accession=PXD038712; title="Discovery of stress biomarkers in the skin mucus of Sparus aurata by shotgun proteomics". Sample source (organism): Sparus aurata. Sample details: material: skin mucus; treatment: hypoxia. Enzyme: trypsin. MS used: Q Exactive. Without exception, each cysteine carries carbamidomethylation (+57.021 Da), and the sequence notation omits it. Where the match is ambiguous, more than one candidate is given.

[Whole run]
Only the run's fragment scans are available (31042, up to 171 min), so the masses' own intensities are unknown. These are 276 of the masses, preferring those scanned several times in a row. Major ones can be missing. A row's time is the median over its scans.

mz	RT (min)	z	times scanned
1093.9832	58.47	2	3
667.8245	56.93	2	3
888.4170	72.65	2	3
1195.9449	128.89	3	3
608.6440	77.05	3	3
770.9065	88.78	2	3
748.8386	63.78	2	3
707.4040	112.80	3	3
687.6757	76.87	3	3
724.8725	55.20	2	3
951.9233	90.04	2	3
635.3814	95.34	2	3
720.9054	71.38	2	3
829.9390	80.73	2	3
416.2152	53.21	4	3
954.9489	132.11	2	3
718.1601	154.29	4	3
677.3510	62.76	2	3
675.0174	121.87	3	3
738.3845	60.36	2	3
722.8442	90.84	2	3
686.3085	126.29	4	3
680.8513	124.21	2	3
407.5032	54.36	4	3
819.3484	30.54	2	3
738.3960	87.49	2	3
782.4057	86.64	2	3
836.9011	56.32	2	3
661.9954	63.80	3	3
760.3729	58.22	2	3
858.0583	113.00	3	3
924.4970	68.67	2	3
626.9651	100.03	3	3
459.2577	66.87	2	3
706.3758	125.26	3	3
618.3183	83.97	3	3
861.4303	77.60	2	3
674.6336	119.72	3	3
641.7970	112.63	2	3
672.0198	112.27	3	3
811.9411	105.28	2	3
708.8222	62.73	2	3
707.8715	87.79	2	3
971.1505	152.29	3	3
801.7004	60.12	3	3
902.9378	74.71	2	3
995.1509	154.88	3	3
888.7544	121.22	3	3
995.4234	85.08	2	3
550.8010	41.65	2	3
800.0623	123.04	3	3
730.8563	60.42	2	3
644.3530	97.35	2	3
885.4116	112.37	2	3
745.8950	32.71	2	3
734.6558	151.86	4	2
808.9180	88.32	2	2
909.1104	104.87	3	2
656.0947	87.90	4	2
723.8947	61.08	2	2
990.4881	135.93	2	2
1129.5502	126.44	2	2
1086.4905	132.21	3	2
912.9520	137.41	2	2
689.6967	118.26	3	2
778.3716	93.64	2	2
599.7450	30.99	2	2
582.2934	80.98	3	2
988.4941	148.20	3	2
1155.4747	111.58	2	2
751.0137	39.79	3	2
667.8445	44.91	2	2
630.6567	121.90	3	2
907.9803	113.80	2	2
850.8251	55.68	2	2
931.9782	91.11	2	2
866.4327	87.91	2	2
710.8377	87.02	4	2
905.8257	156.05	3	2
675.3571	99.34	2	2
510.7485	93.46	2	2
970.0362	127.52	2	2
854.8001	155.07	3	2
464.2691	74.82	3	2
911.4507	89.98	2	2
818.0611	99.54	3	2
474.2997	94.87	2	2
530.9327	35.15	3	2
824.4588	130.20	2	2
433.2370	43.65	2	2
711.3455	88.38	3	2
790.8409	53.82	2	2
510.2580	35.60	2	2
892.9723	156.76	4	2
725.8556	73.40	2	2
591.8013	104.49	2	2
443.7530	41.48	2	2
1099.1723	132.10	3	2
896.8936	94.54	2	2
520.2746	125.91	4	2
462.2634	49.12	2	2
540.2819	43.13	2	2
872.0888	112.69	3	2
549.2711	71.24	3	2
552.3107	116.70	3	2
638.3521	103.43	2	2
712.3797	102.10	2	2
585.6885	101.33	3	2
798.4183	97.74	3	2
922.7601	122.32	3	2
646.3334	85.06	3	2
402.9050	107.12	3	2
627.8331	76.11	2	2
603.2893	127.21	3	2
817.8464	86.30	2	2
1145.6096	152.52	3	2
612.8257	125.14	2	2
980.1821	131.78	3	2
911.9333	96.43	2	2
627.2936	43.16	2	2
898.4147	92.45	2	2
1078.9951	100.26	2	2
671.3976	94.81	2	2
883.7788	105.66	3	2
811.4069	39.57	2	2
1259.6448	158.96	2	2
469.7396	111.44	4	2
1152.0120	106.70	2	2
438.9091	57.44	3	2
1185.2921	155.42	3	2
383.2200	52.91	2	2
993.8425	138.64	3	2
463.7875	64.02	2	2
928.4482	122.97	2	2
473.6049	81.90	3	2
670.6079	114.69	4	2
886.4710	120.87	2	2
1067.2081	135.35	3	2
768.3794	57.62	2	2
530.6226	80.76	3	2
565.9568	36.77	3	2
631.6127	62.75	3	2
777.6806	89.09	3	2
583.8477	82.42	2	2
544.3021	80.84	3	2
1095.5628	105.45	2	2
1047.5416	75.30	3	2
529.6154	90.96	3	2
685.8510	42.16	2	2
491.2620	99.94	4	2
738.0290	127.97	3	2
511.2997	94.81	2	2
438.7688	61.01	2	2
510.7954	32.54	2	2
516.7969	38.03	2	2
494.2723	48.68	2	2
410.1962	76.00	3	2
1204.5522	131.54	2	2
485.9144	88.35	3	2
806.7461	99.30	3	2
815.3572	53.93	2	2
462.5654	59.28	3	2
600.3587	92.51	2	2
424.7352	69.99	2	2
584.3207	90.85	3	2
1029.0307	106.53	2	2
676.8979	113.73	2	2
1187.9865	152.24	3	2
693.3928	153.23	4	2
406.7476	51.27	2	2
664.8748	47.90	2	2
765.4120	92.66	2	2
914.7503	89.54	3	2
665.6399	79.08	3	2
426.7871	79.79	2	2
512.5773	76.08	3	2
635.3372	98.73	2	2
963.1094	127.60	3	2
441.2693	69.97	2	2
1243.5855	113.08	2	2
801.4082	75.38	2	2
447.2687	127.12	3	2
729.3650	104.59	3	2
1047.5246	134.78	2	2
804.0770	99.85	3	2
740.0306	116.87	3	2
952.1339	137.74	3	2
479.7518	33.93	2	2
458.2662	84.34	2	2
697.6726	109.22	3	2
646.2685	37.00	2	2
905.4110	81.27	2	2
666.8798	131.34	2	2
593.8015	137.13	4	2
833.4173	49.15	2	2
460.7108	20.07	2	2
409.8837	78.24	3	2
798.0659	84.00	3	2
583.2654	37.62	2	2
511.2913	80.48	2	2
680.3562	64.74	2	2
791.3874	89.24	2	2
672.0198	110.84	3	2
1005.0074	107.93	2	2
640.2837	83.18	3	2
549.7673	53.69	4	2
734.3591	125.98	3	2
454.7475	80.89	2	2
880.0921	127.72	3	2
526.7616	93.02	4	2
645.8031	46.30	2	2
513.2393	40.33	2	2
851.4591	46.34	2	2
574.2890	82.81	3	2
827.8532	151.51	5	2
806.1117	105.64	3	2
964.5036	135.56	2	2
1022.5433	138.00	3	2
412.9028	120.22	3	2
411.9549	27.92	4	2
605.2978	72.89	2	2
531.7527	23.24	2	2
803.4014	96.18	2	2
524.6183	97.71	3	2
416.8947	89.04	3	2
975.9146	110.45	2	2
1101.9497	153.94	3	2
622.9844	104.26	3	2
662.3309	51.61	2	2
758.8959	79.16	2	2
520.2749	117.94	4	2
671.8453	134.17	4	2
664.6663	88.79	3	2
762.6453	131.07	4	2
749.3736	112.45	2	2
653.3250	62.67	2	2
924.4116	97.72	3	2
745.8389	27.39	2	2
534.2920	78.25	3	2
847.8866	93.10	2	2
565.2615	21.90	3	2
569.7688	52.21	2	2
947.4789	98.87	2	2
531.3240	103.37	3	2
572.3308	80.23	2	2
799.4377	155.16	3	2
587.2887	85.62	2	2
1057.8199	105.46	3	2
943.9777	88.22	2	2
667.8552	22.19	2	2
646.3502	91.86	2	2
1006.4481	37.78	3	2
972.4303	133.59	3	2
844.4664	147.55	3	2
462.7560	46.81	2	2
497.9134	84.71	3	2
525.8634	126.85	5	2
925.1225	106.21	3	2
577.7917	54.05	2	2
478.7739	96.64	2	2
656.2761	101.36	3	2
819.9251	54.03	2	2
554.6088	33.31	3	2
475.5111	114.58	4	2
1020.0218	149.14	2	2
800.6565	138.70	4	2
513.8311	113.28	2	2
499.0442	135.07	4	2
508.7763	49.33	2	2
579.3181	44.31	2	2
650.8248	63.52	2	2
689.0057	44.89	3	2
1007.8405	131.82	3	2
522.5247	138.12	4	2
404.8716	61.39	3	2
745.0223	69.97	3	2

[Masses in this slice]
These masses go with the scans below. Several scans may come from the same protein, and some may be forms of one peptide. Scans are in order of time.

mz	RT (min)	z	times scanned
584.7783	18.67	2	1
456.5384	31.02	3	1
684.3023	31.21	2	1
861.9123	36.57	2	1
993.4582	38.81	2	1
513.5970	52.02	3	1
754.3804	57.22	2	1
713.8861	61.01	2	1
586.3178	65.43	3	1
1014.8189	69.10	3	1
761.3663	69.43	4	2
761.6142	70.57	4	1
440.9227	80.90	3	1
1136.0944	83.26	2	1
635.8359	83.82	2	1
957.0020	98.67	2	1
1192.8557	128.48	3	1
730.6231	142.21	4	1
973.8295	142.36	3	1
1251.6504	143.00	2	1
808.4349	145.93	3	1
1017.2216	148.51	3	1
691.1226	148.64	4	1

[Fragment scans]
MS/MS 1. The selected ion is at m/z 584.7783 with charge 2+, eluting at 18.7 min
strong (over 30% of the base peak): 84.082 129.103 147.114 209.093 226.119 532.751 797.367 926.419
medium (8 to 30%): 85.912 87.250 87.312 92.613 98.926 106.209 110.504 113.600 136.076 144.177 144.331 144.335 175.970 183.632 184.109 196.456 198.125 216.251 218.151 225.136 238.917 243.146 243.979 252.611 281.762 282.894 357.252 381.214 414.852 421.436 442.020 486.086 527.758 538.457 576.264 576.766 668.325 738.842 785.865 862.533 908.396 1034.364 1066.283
Best hit: NKEEASEYAK
P(correct): 99%
Close rivals: nothing close
From: 40S ribosomal protein S6 (RPS6, A0A671WV63)
Assignments: 84.082 (immonium K-NH3), 129.103 (y1-H2O), 136.076 (immonium Y), 147.114 (y1), 218.151 (y2), 225.136 (b2-H2O), 226.119 (b2-NH3), 243.146 (b2), 381.214 (y3), 527.758 (y9++), 576.264 (precursor-NH3++), 668.325 (y6), 797.367 (y7), 908.396 (y8-H2O), 926.419 (y8)

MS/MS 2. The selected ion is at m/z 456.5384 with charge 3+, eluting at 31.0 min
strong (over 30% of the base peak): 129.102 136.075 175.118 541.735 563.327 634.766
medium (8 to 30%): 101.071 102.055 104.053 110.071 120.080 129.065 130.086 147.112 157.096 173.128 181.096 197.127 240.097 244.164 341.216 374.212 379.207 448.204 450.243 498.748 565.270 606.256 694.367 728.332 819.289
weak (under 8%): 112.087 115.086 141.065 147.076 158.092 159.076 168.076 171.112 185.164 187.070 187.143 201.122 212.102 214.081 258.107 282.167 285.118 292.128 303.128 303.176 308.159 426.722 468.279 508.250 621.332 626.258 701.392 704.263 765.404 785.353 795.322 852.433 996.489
Best hit: VGEMRDDDFQR
P(correct): 99%
Close rivals: nothing close
From: Dual specificity mitogen-activated protein kinase kinase 2 (map2k2b, A0A671X2R8)
Assignments: 101.071 (immonium Q), 102.055 (immonium E), 104.053 (immonium M), 112.087 (immonium R-NH3), 120.080 (immonium F), 129.102 (a2), 157.096 (b2), 158.092 (y1-NH3), 175.118 (y1), 303.176 (y2), 450.243 (y3), 541.735 (y8++), 565.270 (y4), 606.256 (y9++), 626.258 (y10-NH3++), 634.766 (y10++), 795.322 (y6)

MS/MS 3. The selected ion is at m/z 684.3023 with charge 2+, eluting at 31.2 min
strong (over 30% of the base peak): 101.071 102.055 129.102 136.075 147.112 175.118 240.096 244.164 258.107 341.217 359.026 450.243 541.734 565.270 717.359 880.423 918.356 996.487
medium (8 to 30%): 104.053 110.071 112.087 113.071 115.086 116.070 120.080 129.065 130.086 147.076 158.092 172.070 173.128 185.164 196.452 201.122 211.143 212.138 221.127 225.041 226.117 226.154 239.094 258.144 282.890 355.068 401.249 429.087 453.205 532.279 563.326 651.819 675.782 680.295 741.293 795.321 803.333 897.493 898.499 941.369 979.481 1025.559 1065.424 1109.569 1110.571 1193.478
The same neutral mass as scan 2, in a different charge state and at about the same time. Recurring here: that scan's y1, y3, y4, y6 and y8++.
Best hit: VGEMRDDDFQR
P(correct): 99%
Close rivals: nothing close
From: Dual specificity mitogen-activated protein kinase kinase 2 (map2k2b, A0A671X2R8)
Assignments: 101.071 (immonium Q), 102.055 (immonium E), 104.053 (immonium M), 112.087 (immonium R-NH3), 120.080 (immonium F), 129.102 (a2), 158.092 (y1-NH3), 175.118 (y1), 258.144 (a3), 450.243 (y3), 541.734 (y8++), 565.270 (y4), 675.782 (precursor-NH3++), 680.295 (y5), 795.321 (y6), 803.333 (b7), 918.356 (b8), 1065.424 (b9), 1193.478 (b10)

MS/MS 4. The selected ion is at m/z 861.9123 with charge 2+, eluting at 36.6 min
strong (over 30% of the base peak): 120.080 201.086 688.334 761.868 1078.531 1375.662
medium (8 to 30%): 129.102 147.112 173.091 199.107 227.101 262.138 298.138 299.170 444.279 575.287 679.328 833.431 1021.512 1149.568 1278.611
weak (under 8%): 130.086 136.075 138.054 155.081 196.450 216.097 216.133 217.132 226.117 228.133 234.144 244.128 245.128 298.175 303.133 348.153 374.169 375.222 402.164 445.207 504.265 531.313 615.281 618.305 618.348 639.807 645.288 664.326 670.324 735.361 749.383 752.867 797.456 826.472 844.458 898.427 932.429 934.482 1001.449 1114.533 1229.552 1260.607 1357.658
Best hit: AEFPEAGSTSKNELDK
P(correct): 99%
Close rivals: nothing close
From: Protein S100-G-like (LOC115566665, A0A671W8K6)
Assignments: 120.080 (immonium F), 129.102 (y1-H2O), 130.086 (y1-NH3), 147.112 (y1), 173.091 (a2), 199.107 (PE-CO internal), 201.086 (b2), 216.097 (AGS internal), 216.133 (SK internal), 217.132 (FP-CO internal), 227.101 (PE internal), 244.128 (y2-H2O), 245.128 (FP internal), 262.138 (y2), 298.138 (PEA internal), 348.153 (b3), 374.169 (EFP internal), 375.222 (y3), 445.207 (b4), 504.265 (y4), 575.287 (y11++), 618.305 (y5), 639.807 (y12++), 645.288 (b6), 679.328 (y13-H2O++), 688.334 (y13++), 752.867 (y14-H2O++), 761.868 (y14++), 833.431 (y7), 934.482 (y8), 1021.512 (y9), 1078.531 (y10), 1149.568 (y11), 1260.607 (y12-H2O), 1278.611 (y12), 1357.658 (y13-H2O), 1375.662 (y13)

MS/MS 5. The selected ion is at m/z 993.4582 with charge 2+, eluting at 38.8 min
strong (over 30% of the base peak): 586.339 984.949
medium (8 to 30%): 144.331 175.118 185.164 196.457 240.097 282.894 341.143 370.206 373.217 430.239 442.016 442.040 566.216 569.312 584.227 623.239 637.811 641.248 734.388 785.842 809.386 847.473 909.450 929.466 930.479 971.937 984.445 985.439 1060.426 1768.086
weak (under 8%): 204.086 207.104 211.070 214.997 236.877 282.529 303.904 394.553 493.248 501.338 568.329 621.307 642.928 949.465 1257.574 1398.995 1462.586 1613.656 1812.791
Best hit: no peptide assigned

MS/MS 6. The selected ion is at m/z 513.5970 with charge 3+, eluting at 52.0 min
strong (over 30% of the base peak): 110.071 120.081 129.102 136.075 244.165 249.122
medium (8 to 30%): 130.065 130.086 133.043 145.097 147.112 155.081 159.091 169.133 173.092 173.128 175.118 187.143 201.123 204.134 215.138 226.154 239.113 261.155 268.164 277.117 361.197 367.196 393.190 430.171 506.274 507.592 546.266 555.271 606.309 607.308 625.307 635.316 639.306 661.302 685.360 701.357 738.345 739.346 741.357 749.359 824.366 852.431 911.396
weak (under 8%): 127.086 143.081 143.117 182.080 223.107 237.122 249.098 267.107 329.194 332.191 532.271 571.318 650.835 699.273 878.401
Best hit: HTVYPRPEEWPK
P(correct): 99%
Close rivals: nothing close
From: DNA-directed RNA polymerase II subunit RPB3 (POLR2C, A0A671WLV4)
Assignments: 110.071 (immonium H), 129.102 (y1-H2O), 130.086 (y1-NH3), 136.075 (immonium Y), 147.112 (y1), 159.091 (immonium W), 226.154 (y2-H2O), 239.113 (b2), 244.165 (y2), 393.190 (y6++), 507.592 (precursor-H2O+++), 546.266 (b9-H2O++), 555.271 (b9++), 639.306 (b10-H2O++), 650.835 (y10++), 701.357 (y11++)

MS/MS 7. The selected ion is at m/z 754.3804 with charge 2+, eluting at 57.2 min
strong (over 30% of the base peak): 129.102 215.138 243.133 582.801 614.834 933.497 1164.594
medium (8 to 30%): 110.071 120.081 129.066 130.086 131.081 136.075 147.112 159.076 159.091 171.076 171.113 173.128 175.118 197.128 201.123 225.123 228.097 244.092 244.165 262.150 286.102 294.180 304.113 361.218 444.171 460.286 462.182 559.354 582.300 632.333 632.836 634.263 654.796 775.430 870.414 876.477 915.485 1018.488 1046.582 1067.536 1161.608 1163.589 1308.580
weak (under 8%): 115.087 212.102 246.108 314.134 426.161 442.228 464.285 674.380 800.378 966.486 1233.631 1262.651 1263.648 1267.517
Best hit: SASTDLGTTDVVVSR
P(correct): 99%
Close rivals: nothing close
From: R3H domain containing 2 (R3HDM2, A0A671Y1B7)
Assignments: 131.081 (a2), 159.076 (b2), 175.118 (y1), 228.097 (b3-H2O), 246.108 (b3), 262.150 (y2), 286.102 (STD-H2O internal), 304.113 (STD internal), 361.218 (y3), 444.171 (b5-H2O), 460.286 (y4), 462.182 (b5), 559.354 (y5), 674.380 (y6), 775.430 (y7), 876.477 (y8), 915.485 (y9-H2O), 933.497 (y9), 1046.582 (y10), 1161.608 (y11), 1262.651 (y12), 1263.648 (y12 iso1)

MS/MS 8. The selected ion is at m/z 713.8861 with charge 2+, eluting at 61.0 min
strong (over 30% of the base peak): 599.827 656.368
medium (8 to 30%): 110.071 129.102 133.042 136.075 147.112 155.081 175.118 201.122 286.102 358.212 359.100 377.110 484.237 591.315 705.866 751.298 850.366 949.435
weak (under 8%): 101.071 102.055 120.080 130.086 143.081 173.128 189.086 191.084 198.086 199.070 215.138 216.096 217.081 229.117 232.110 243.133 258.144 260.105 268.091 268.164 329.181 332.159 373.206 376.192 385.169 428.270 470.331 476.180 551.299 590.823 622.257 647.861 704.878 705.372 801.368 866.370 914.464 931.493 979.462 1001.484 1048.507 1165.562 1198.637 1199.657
Best hit: DIPGLTDSTVPRR
P(correct): 99%
Close rivals: nothing close
From: 40S ribosomal protein S6 (RPS6, A0A671WV63)
Assignments: 155.081 (PG internal), 175.118 (y1), 189.086 (ST internal), 199.070 (TD-H2O internal), 201.122 (a2), 215.138 (LT internal), 217.081 (TD internal), 229.117 (b2), 268.164 (IPG internal), 358.212 (y6++), 428.270 (y3), 484.237 (PGLTD internal), 551.299 (y10++), 590.823 (y11-H2O++), 591.315 (y11-NH3++), 599.827 (y11++), 647.861 (y12-NH3++), 656.368 (y12++), 704.878 (precursor-H2O++), 705.372 (precursor-NH3++), 914.464 (y8-NH3), 931.493 (y8), 1198.637 (y11)

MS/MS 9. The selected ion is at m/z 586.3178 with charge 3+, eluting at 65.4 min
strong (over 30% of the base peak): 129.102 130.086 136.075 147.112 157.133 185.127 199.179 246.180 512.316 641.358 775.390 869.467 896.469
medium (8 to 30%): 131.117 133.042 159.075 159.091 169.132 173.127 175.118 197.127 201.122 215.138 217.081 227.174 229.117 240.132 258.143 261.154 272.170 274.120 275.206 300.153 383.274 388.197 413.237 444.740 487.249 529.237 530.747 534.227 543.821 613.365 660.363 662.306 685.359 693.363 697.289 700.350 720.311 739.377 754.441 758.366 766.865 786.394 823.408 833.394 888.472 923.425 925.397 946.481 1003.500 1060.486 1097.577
Best hit: RILEELDLDEQQKK
P(correct): 99%
Close rivals: nothing close
From: Dual specificity mitogen-activated protein kinase kinase 2 (map2k2b, A0A671X2R8)
Assignments: 129.102 (y1-H2O), 130.086 (y1-NH3), 147.112 (y1), 275.206 (y2), 383.274 (b3), 388.197 (y6++), 444.740 (y7++), 512.316 (b4), 613.365 (a5), 641.358 (b5), 660.363 (y5), 754.441 (b6), 758.366 (y6-NH3), 775.390 (y6), 869.467 (b7), 888.472 (y7), 1003.500 (y8), 1097.577 (b9)

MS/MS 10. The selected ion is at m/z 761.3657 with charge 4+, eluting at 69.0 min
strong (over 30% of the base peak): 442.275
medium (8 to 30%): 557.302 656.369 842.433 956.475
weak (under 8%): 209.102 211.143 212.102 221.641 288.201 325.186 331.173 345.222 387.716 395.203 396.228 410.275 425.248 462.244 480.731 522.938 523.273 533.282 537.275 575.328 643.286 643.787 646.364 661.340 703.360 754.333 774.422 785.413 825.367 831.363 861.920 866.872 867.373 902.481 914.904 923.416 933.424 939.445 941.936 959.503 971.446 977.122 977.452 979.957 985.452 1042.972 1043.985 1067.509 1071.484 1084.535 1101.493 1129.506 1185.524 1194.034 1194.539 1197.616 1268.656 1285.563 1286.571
Best hit: LPNIHAQQGNSCTSEHALQNGEVDPAVR
P(correct): 99%
Close rivals: nothing close
From: Aminoacyl tRNA synthetase complex interacting multifunctional protein 2 (AIMP2, A0A671XE01)
Assignments: 209.102 (HA internal), 211.143 (b2), 212.102 (PN internal), 221.641 (y4++), 325.186 (b3), 345.222 (y3), 387.716 (b7++), 425.248 (y4-NH3), 442.275 (y4), 462.244 (PNIH internal), 533.282 (PNIHA internal), 537.275 (b10++), 557.302 (y5), 575.328 (b5), 646.364 (b6), 656.369 (y6), 661.340 (PNIHAQ internal), 703.360 (y13++), 774.422 (b7), 785.413 (y7), 842.433 (y8), 861.920 (y16++), 902.481 (b8), 914.904 (b17-NH3++), 923.416 (b17++), 933.424 (y17-NH3++), 939.445 (y9-NH3), 941.936 (y17++), 956.475 (y9), 959.503 (b9), 971.446 (b18-NH3++), 977.122 (y27+++), 977.452 (y27+++ iso1), 979.957 (b18++), 985.452 (y18++), 1043.985 (b19++), 1067.509 (y10-NH3), 1084.535 (y10), 1185.524 (b22-NH3++), 1194.034 (b22++), 1194.539 (b22++ iso1), 1197.616 (y11), 1268.656 (y12)

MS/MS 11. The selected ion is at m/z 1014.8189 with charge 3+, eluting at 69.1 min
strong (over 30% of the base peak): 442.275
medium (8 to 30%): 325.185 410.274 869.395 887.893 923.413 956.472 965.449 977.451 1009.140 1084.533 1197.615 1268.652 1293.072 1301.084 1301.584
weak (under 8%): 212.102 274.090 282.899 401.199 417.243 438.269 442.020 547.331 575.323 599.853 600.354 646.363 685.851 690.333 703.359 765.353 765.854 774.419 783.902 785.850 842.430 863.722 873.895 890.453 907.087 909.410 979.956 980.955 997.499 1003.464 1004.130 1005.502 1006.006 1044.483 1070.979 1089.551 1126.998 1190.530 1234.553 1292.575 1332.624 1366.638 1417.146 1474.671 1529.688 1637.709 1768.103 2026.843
Same neutral mass as scan 10, in a different charge state and at about the same time. The peaks in common include scan 10's b18++, y4, y8, y9, y10, y11, y12 and y13++.
Best hit: LPNIHAQQGNSCTSEHALQNGEVDPAVR
P(correct): 90%
Close rivals: nothing close
From: Aminoacyl tRNA synthetase complex interacting multifunctional protein 2 (AIMP2, A0A671XE01)
Assignments: 212.102 (PN internal), 325.185 (b3), 410.274 (a4), 438.269 (b4), 442.275 (y4), 547.331 (a5), 575.323 (b5), 646.363 (b6), 703.359 (y13++), 774.419 (b7), 842.430 (y8), 887.893 (b16++), 923.413 (b17++), 956.472 (y9), 979.956 (b18++), 1009.140 (precursor-NH3+++), 1070.979 (y20++), 1084.533 (y10), 1190.530 (y22-NH3++), 1197.615 (y11), 1234.553 (y23++), 1268.652 (y12), 1292.575 (b24-NH3++), 1293.072 (b24-NH3++ iso1), 1301.084 (b24++), 1301.584 (b24++ iso1), 1637.709 (b15)

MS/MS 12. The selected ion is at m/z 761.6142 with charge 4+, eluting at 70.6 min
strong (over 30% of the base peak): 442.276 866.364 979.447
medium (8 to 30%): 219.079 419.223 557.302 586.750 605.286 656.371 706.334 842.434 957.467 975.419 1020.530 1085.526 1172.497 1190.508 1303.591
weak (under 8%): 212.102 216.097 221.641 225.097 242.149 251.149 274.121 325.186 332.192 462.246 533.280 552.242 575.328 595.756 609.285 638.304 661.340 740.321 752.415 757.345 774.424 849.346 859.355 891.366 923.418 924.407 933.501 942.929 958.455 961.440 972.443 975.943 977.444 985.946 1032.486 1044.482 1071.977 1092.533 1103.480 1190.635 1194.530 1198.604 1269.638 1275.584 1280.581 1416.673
Compared with scan 11, this peptide measures about 0.99 Da heavier. The peaks in common include that scan's b3, b5, b7, b17++, y4 and y8. Shifted by that mass: scan 11's y9 to 957.467, y10 to 1085.526, y11 to 1198.604, y12 to 1269.638.
Best hit: LPNIHAQQGNSCTSEHALQN(+0.98)GEVDPAVR
P(correct): 95%
Close rivals: nothing close
From: Aminoacyl tRNA synthetase complex interacting multifunctional protein 2 (AIMP2, A0A671XE01)
Assignments: 221.641 (y4++), 325.186 (b3), 442.276 (y4), 462.246 (PNIH internal), 533.280 (PNIHA internal), 557.302 (y5), 575.328 (b5), 656.371 (y6), 661.340 (PNIHAQ internal), 757.345 (y21+++), 774.424 (b7), 842.434 (y8), 923.418 (b17++), 957.467 (y9), 977.444 (y27+++), 985.946 (y18++), 1085.526 (y10), 1194.530 (b22++), 1198.604 (y11), 1269.638 (y12), 1303.591 (y24++)

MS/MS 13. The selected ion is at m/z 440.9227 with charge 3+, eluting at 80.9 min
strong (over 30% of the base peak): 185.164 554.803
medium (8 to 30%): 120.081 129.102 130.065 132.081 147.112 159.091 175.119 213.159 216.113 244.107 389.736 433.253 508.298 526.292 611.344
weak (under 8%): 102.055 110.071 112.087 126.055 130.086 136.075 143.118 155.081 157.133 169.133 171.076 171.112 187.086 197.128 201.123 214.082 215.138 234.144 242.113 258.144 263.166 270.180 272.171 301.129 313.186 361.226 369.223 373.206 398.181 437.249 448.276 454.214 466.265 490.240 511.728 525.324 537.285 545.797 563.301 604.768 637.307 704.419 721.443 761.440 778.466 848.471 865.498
Best hit: VLGWSGPVPRPR
P(correct): 99%
Close rivals: nothing close
From: Host cell factor 1 (hcfc1a, A0A671W5X0)
Assignments: 112.087 (immonium R-NH3), 143.118 (LG-CO internal), 155.081 (GP internal), 159.091 (immonium W), 169.133 (PV-CO internal), 171.112 (LG internal), 175.119 (y1), 185.164 (a2), 197.128 (PV internal), 213.159 (b2), 216.113 (GW-CO internal), 242.113 (SGP internal), 244.107 (GW internal), 263.166 (y4++), 270.180 (b3), 272.171 (y2), 361.226 (y6++), 389.736 (y7++), 433.253 (y8++), 508.298 (y4-NH3), 525.324 (y4), 526.292 (y9++), 545.797 (y10-H2O++), 554.803 (y10++), 611.344 (y11++), 704.419 (y6-NH3), 721.443 (y6), 761.440 (y7-NH3), 778.466 (y7), 848.471 (y8-NH3), 865.498 (y8)

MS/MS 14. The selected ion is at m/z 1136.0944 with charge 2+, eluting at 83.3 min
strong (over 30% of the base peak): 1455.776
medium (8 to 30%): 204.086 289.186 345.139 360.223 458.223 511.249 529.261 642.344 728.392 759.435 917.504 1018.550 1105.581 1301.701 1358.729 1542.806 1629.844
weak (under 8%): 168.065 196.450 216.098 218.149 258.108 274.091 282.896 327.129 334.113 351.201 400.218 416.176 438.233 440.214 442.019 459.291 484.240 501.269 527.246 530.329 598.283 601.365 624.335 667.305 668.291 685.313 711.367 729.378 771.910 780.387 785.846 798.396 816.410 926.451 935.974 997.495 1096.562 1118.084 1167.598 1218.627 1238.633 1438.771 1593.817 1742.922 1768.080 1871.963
Best hit: ALSGAELSSPGPVSTGTSAAAVAAAK
P(correct): 99%
Close rivals: nothing close
From: Ubiquitin carboxyl-terminal hydrolase (USP10, A0A671XR58)
Assignments: 216.098 (SGA internal), 218.149 (y2), 258.108 (GAE internal), 289.186 (y3), 345.139 (SGAE internal), 351.201 (PGPV internal), 360.223 (y4), 400.218 (b5), 438.233 (PGPVS internal), 459.291 (y5), 501.269 (a6), 511.249 (b6-H2O), 529.261 (b6), 530.329 (y6), 601.365 (y7), 624.335 (b7-H2O), 642.344 (b7), 711.367 (b8-H2O), 728.392 (y17++), 729.378 (b8), 759.435 (y9), 771.910 (y18++), 798.396 (b9-H2O), 816.410 (b9), 917.504 (y11), 1018.550 (y12), 1105.581 (y13), 1301.701 (y15), 1358.729 (y16), 1455.776 (y17), 1542.806 (y18), 1629.844 (y19), 1742.922 (y20), 1871.963 (y21)

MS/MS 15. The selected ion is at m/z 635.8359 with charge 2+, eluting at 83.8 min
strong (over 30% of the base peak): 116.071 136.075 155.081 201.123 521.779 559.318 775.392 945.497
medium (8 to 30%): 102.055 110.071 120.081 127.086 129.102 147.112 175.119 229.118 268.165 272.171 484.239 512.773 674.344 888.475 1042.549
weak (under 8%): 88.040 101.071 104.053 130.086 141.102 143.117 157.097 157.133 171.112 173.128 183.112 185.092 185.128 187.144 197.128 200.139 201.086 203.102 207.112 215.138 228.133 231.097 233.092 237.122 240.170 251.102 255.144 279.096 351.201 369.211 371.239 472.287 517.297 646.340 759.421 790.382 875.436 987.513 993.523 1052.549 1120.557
Compared with scan 8, this peptide measures about 156.10 Da lighter. The peaks in common include that scan's b2 and y1. Shifted by that mass, divided by the ion's charge: that scan's y3 to 272.171 (y2 here), y8 to 775.392 (y7 here), y11 to 1042.549 (y10 here), y11++ to 521.779 (y10++ here).
Best hit: DIPGLTDSTVPR
P(correct): 99%
Close rivals: nothing close
From: 40S ribosomal protein S6 (RPS6, A0A671WV63)
Assignments: 88.040 (a1), 127.086 (PG-CO internal), 143.117 (GL-CO internal), 155.081 (PG internal), 171.112 (GL internal), 175.119 (y1), 187.144 (LT-CO internal), 197.128 (VP internal), 201.123 (a2), 215.138 (LT internal), 229.118 (b2), 255.144 (y2-NH3), 268.165 (IPG internal), 272.171 (y2), 369.211 (PGLT internal), 371.239 (y3), 472.287 (y4), 484.239 (PGLTD internal), 512.773 (y10-H2O++), 521.779 (y10++), 559.318 (y5), 674.344 (y6), 775.392 (y7), 888.475 (y8), 945.497 (y9), 1042.549 (y10)

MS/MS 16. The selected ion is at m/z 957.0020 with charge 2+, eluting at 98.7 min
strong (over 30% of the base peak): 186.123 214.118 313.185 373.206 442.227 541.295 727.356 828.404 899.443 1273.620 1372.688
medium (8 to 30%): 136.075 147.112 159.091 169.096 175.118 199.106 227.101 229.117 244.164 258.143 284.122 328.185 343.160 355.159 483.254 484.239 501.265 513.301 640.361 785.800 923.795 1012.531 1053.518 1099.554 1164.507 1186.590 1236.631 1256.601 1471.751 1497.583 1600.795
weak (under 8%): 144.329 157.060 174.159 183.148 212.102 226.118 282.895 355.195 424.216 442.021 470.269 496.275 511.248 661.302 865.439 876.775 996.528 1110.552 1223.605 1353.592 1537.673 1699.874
Best hit: NVVEVVSSSLATPEQPEK
P(correct): 90%
Close rivals: nothing close
From: Ubiquitin carboxyl-terminal hydrolase (USP10, A0A671XR58)
Assignments: 147.112 (y1), 186.123 (a2), 199.106 (TP internal), 214.118 (b2), 226.118 (QP internal), 227.101 (PE internal), 229.117 (VE internal), 258.143 (y2-H2O), 313.185 (b3), 328.185 (VVE internal), 355.159 (PEQ internal), 355.195 (y3-H2O), 373.206 (y3), 424.216 (b4-H2O), 442.227 (b4), 483.254 (y4-H2O), 484.239 (y4-NH3), 501.265 (y4), 513.301 (a5), 541.295 (b5), 640.361 (b6), 727.356 (y6), 828.404 (y7), 899.443 (y8), 996.528 (b10-H2O), 1012.531 (y9), 1099.554 (y10), 1186.590 (y11), 1256.601 (y12-NH3), 1273.620 (y12), 1372.688 (y13), 1471.751 (y14), 1600.795 (y15), 1699.874 (y16)

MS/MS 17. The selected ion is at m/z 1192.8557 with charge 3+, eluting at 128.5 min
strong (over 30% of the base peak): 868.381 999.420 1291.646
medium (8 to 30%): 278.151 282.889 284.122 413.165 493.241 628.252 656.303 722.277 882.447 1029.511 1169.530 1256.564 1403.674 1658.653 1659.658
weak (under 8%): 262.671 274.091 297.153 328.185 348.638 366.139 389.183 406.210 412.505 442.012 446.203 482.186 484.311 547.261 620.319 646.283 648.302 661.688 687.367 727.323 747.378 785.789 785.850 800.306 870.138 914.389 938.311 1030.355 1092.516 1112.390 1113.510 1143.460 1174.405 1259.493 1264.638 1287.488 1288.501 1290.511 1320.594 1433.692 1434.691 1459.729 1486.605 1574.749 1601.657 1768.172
Best hit: VTNMVVTHFYVPADESQGDDDSGIMPDYSQMK
P(correct): 99%
Close rivals: nothing close
From: Host cell factor 1 (hcfc1a, A0A671W5X0)
Assignments: 278.151 (y2), 284.122 (PAD internal), 297.153 (b3-H2O), 389.183 (y3-NH3), 406.210 (y3), 413.165 (PADE internal), 446.203 (b4), 493.241 (y4), 547.261 (HFYV internal), 628.252 (PADESQ internal), 656.303 (y5), 722.277 (PDYSQM internal), 868.381 (y7), 882.447 (b8), 999.420 (y8), 1029.511 (b9), 1143.460 (y21++), 1169.530 (y10), 1256.564 (y11), 1291.646 (b11), 1459.729 (b13), 1486.605 (y13), 1574.749 (b14), 1658.653 (y15), 1659.658 (y15 iso1)

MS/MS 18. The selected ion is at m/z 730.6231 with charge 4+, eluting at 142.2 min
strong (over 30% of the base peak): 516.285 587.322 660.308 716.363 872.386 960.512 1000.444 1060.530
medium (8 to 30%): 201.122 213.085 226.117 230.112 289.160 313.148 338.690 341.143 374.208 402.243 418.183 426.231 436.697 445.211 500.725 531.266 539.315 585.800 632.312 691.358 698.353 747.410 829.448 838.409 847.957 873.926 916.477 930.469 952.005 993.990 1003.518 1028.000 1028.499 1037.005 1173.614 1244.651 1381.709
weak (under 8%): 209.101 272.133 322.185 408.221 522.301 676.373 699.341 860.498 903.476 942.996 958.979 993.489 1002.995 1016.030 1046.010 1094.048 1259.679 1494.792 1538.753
Best hit: TCRLEPDQPQSIIHALGSSLEANLNR
P(correct): 99%
Close rivals: nothing close
From: protein-arginine deiminase (PADI1, A0A671YIK1)
Assignments: 201.122 (SI internal), 209.101 (HA internal), 213.085 (PD internal), 226.117 (QP internal), 272.133 (y2-NH3), 289.160 (y2), 313.148 (PQS internal), 322.185 (IHA internal), 341.143 (PDQ internal), 402.243 (y3), 418.183 (b3), 426.231 (PQSI internal), 436.697 (b7++), 500.725 (b8++), 516.285 (y4), 531.266 (b4), 539.315 (PQSII internal), 587.322 (y5), 632.312 (a5), 660.308 (b5), 676.373 (PQSIIH internal), 691.358 (y13++), 698.353 (y6-H2O), 699.341 (y6-NH3), 716.363 (y6), 829.448 (y7), 838.409 (b14++), 847.957 (y16++), 872.386 (b7), 873.926 (b15++), 903.476 (y17-NH3++), 916.477 (y8), 930.469 (b16++), 952.005 (y18-NH3++), 958.979 (b17++), 960.512 (y18++), 993.489 (b18-H2O++), 993.990 (b18-NH3++), 1000.444 (b8), 1003.518 (y9), 1016.030 (y19-NH3++), 1037.005 (b19-H2O++), 1046.010 (b19++), 1060.530 (y10), 1094.048 (b20-NH3++), 1173.614 (y11), 1244.651 (y12), 1381.709 (y13), 1494.792 (y14), 1538.753 (b13)

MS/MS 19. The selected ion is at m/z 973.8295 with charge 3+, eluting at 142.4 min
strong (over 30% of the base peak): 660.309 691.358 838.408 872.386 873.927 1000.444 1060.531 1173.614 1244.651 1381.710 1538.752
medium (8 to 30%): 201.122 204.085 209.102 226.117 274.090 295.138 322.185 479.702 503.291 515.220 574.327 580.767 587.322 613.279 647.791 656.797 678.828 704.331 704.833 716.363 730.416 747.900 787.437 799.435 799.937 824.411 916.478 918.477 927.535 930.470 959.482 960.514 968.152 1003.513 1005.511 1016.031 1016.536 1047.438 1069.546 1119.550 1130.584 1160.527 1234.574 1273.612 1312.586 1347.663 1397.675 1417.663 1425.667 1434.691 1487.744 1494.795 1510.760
The same neutral mass as scan 18, at another charge and at about the same time. The peaks in common include that scan's y9, y10, y11, y12, y13, y13++, y14 and y18++.
Best hit: TCRLEPDQPQSIIHALGSSLEANLNR
P(correct): 99%
Close rivals: nothing close
From: protein-arginine deiminase (PADI1, A0A671YIK1)
Assignments: 201.122 (SI internal), 209.102 (HA internal), 226.117 (QP internal), 322.185 (IHA internal), 587.322 (y5), 613.279 (b10++), 647.791 (b11-H2O++), 656.797 (b11++), 660.309 (b5), 691.358 (y13++), 704.331 (b12-H2O++), 704.833 (b12-H2O++ iso1), 716.363 (y6), 747.900 (y14++), 838.408 (b14++), 872.386 (b7), 873.927 (b15++), 916.478 (y8), 930.470 (b16++), 960.514 (y18++), 968.152 (precursor-NH3+++), 1000.444 (b8), 1003.513 (y9), 1016.031 (y19-NH3++), 1016.536 (y19-NH3++ iso1), 1060.531 (y10), 1130.584 (y21++), 1173.614 (y11), 1244.651 (y12), 1312.586 (b11), 1381.710 (y13), 1397.675 (a12), 1425.667 (b12), 1494.795 (y14), 1510.760 (a13), 1538.752 (b13)

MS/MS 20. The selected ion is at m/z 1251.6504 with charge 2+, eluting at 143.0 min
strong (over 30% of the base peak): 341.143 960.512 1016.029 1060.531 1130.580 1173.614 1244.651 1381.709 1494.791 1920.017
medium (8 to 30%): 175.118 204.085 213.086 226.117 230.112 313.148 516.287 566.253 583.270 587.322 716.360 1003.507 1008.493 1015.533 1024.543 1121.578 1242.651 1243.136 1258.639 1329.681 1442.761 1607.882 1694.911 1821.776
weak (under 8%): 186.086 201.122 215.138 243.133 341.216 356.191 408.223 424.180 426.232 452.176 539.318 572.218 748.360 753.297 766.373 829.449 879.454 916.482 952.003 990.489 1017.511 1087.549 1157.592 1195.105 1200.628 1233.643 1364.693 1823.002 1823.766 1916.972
Compared with scan 18, this peptide measures about 417.18 Da lighter. Shared peaks include scan 18's y8, y9, y10, y11, y12, y13, y14 and y18++. Moved by the same mass: that scan's b5 to 243.133 (b2 here), b8 to 583.270 (b5 here), b13 to 1121.578 (b10 here).
Best hit: LEPDQPQSIIHALGSSLEANLNR
P(correct): 99%
Close rivals: nothing close
From: protein-arginine deiminase (PADI1, A0A671YIK1)
Assignments: 175.118 (y1), 186.086 (AN internal), 201.122 (SI internal), 213.086 (PD internal), 215.138 (a2), 226.117 (QP internal), 243.133 (b2), 313.148 (PQS internal), 341.143 (PDQ internal), 426.232 (PQSI internal), 516.287 (y4), 539.318 (PQSII internal), 566.253 (PDQPQ internal), 583.270 (b5), 587.322 (y5), 716.360 (y6), 829.449 (y7), 916.482 (y8), 952.003 (y18-NH3++), 960.512 (y18++), 990.489 (b9-H2O), 1003.507 (y9), 1008.493 (b9), 1015.533 (y19-H2O++), 1016.029 (y19-NH3++), 1024.543 (y19++), 1060.531 (y10), 1121.578 (b10), 1130.580 (y21++), 1173.614 (y11), 1195.105 (y22++), 1242.651 (precursor-H2O++), 1243.136 (precursor-NH3++), 1244.651 (y12), 1258.639 (b11), 1329.681 (b12), 1364.693 (y13-NH3), 1381.709 (y13), 1442.761 (b13), 1494.791 (y14), 1607.882 (y15), 1694.911 (y16), 1920.017 (y18)

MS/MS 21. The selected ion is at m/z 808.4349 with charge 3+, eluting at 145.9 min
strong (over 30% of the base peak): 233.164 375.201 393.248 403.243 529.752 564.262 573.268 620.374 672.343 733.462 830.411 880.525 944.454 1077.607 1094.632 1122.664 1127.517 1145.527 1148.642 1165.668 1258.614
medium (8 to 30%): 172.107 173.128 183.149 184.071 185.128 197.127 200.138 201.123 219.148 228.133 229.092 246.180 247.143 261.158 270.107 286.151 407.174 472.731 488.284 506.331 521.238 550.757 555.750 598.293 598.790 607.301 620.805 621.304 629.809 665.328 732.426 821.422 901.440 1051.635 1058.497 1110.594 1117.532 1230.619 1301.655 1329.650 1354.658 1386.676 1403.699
Best hit: VFRPGDSANDSLAGRFLNIFVK
P(correct): 99%
Close rivals: nothing close
From: protein-arginine deiminase (PADI1, A0A671YIK1)
Assignments: 197.127 (y3++), 219.148 (a2), 246.180 (y2), 247.143 (b2), 270.107 (PGD internal), 375.201 (FLN internal), 393.248 (y3), 403.243 (b3), 472.731 (b9++), 488.284 (FLNI internal), 506.331 (y4), 521.238 (b10-H2O++), 620.374 (y5), 672.343 (b6), 733.462 (y6), 830.411 (b8), 880.525 (y7), 944.454 (b9)

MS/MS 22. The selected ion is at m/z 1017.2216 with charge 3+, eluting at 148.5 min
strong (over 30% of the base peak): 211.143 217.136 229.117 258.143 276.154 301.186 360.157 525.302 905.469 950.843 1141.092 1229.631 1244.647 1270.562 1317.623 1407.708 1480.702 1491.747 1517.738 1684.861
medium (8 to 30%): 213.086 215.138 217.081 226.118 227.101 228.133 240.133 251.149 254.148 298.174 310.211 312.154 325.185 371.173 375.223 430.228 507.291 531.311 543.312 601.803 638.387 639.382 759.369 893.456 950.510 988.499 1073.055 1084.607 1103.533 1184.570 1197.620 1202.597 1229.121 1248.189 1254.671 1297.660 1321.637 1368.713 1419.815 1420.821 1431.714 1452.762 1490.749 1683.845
Best hit: TVLGTAILHLTAVEISLDVDADRDGVVEK
P(correct): 90%
Close rivals: nothing close
From: protein-arginine deiminase (PADI1, A0A671YIK1)
Assignments: 258.143 (y2-H2O), 276.154 (y2), 375.223 (y3), 525.302 (b6-H2O), 531.311 (y5), 543.312 (b6), 601.803 (y11++), 638.387 (b7-H2O), 759.369 (y14++), 950.510 (y27+++), 950.843 (y27+++ iso1), 988.499 (y9), 1103.533 (y10), 1141.092 (y21++), 1197.620 (y22++), 1202.597 (y11), 1317.623 (y12), 1368.713 (y26++), 1419.815 (b14), 1420.821 (b14 iso1), 1517.738 (y14)

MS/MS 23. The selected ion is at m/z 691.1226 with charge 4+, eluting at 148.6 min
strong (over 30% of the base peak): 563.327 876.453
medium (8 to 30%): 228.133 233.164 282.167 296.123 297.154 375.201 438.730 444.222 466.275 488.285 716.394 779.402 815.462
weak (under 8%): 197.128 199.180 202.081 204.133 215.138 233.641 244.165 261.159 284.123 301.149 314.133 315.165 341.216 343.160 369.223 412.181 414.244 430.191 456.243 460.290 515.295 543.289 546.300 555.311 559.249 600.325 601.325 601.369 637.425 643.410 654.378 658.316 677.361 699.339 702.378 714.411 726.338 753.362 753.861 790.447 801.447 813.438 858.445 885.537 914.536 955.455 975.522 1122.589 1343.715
Best hit: FIGGIIDVVSNIDPAQFVPSEPPPPR
P(correct): 99%
Close rivals: nothing close
From: Calpain small 1a (capns1a, U5YQT2)
Assignments: 197.128 (VP internal), 202.081 (SN internal), 228.133 (NI internal), 233.164 (a2), 233.641 (y4++), 261.159 (b2), 282.167 (y5++), 284.123 (DPA internal), 296.123 (PSE-H2O internal), 297.154 (PAQ internal), 301.149 (VSN internal), 314.133 (PSE internal), 315.165 (SNI internal), 341.216 (IGGI internal), 343.160 (NID internal), 369.223 (y3), 375.201 (b4), 412.181 (DPAQ internal), 430.191 (SNID internal), 438.730 (y8++), 444.222 (PAQF internal), 460.290 (a5), 466.275 (y4), 488.285 (b5), 543.289 (PAQFV internal), 546.300 (y5-NH3), 563.327 (y5), 601.369 (b6), 716.394 (b7), 779.402 (y7), 815.462 (b8), 858.445 (y8-H2O), 876.453 (y8), 914.536 (b9), 975.522 (y9), 1122.589 (y10), 1343.715 (b13)

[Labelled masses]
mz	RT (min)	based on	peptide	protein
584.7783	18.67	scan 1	NKEEASEYAK	RPS6
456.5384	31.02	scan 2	VGEMRDDDFQR	map2k2b
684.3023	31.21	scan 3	VGEMRDDDFQR	map2k2b
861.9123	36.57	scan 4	AEFPEAGSTSKNELDK	Protein S100-G-like (A0A671W8K6)
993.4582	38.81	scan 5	not assigned	-
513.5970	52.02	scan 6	HTVYPRPEEWPK	POLR2C
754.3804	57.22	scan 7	SASTDLGTTDVVVSR	R3HDM2
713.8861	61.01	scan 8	DIPGLTDSTVPRR	RPS6
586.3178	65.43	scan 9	RILEELDLDEQQKK	map2k2b
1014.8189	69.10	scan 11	LPNIHAQQGNSCTSEHALQNGEVDPAVR	AIMP2
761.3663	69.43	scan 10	LPNIHAQQGNSCTSEHALQNGEVDPAVR	AIMP2
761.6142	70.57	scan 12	LPNIHAQQGNSCTSEHALQN(+0.98)GEVDPAVR	AIMP2
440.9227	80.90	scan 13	VLGWSGPVPRPR	hcfc1a
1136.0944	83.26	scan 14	ALSGAELSSPGPVSTGTSAAAVAAAK	USP10
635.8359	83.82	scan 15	DIPGLTDSTVPR	RPS6
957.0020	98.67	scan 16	NVVEVVSSSLATPEQPEK	USP10
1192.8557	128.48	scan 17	VTNMVVTHFYVPADESQGDDDSGIMPDYSQMK	hcfc1a
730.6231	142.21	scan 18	TCRLEPDQPQSIIHALGSSLEANLNR	PADI1
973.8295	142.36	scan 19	TCRLEPDQPQSIIHALGSSLEANLNR	PADI1
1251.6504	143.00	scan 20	LEPDQPQSIIHALGSSLEANLNR	PADI1
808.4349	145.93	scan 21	VFRPGDSANDSLAGRFLNIFVK	PADI1
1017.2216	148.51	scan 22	TVLGTAILHLTAVEISLDVDADRDGVVEK	PADI1
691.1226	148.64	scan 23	FIGGIIDVVSNIDPAQFVPSEPPPPR	capns1a

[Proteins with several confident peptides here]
- Scans 1, 8 and 15: 3 peptides of 40S ribosomal protein S6 (RPS6, A0A671WV63). These scans cover residues 120-132 and 202-211 of its 249 residues.
- Scans 2, 3 and 9: 2 peptides of Dual specificity mitogen-activated protein kinase kinase 2 (map2k2b, A0A671X2R8). These scans cover residues 38-51 and 63-73 of its 399 residues.
- Scans 13 and 17: 2 peptides of Host cell factor 1 (hcfc1a, A0A671W5X0). These scans cover residues 23-34 and 1498-1529 of its 1711 residues.
- Scans 14 and 16: 2 peptides of Ubiquitin carboxyl-terminal hydrolase (USP10, A0A671XR58). These scans cover residues 209-234 and 428-445 of its 869 residues.
- Scans 18, 19, 20, 21 and 22: 4 peptides of protein-arginine deiminase (PADI1, A0A671YIK1). These scans cover residues 27-52, 120-148 and 230-251 of its 696 residues.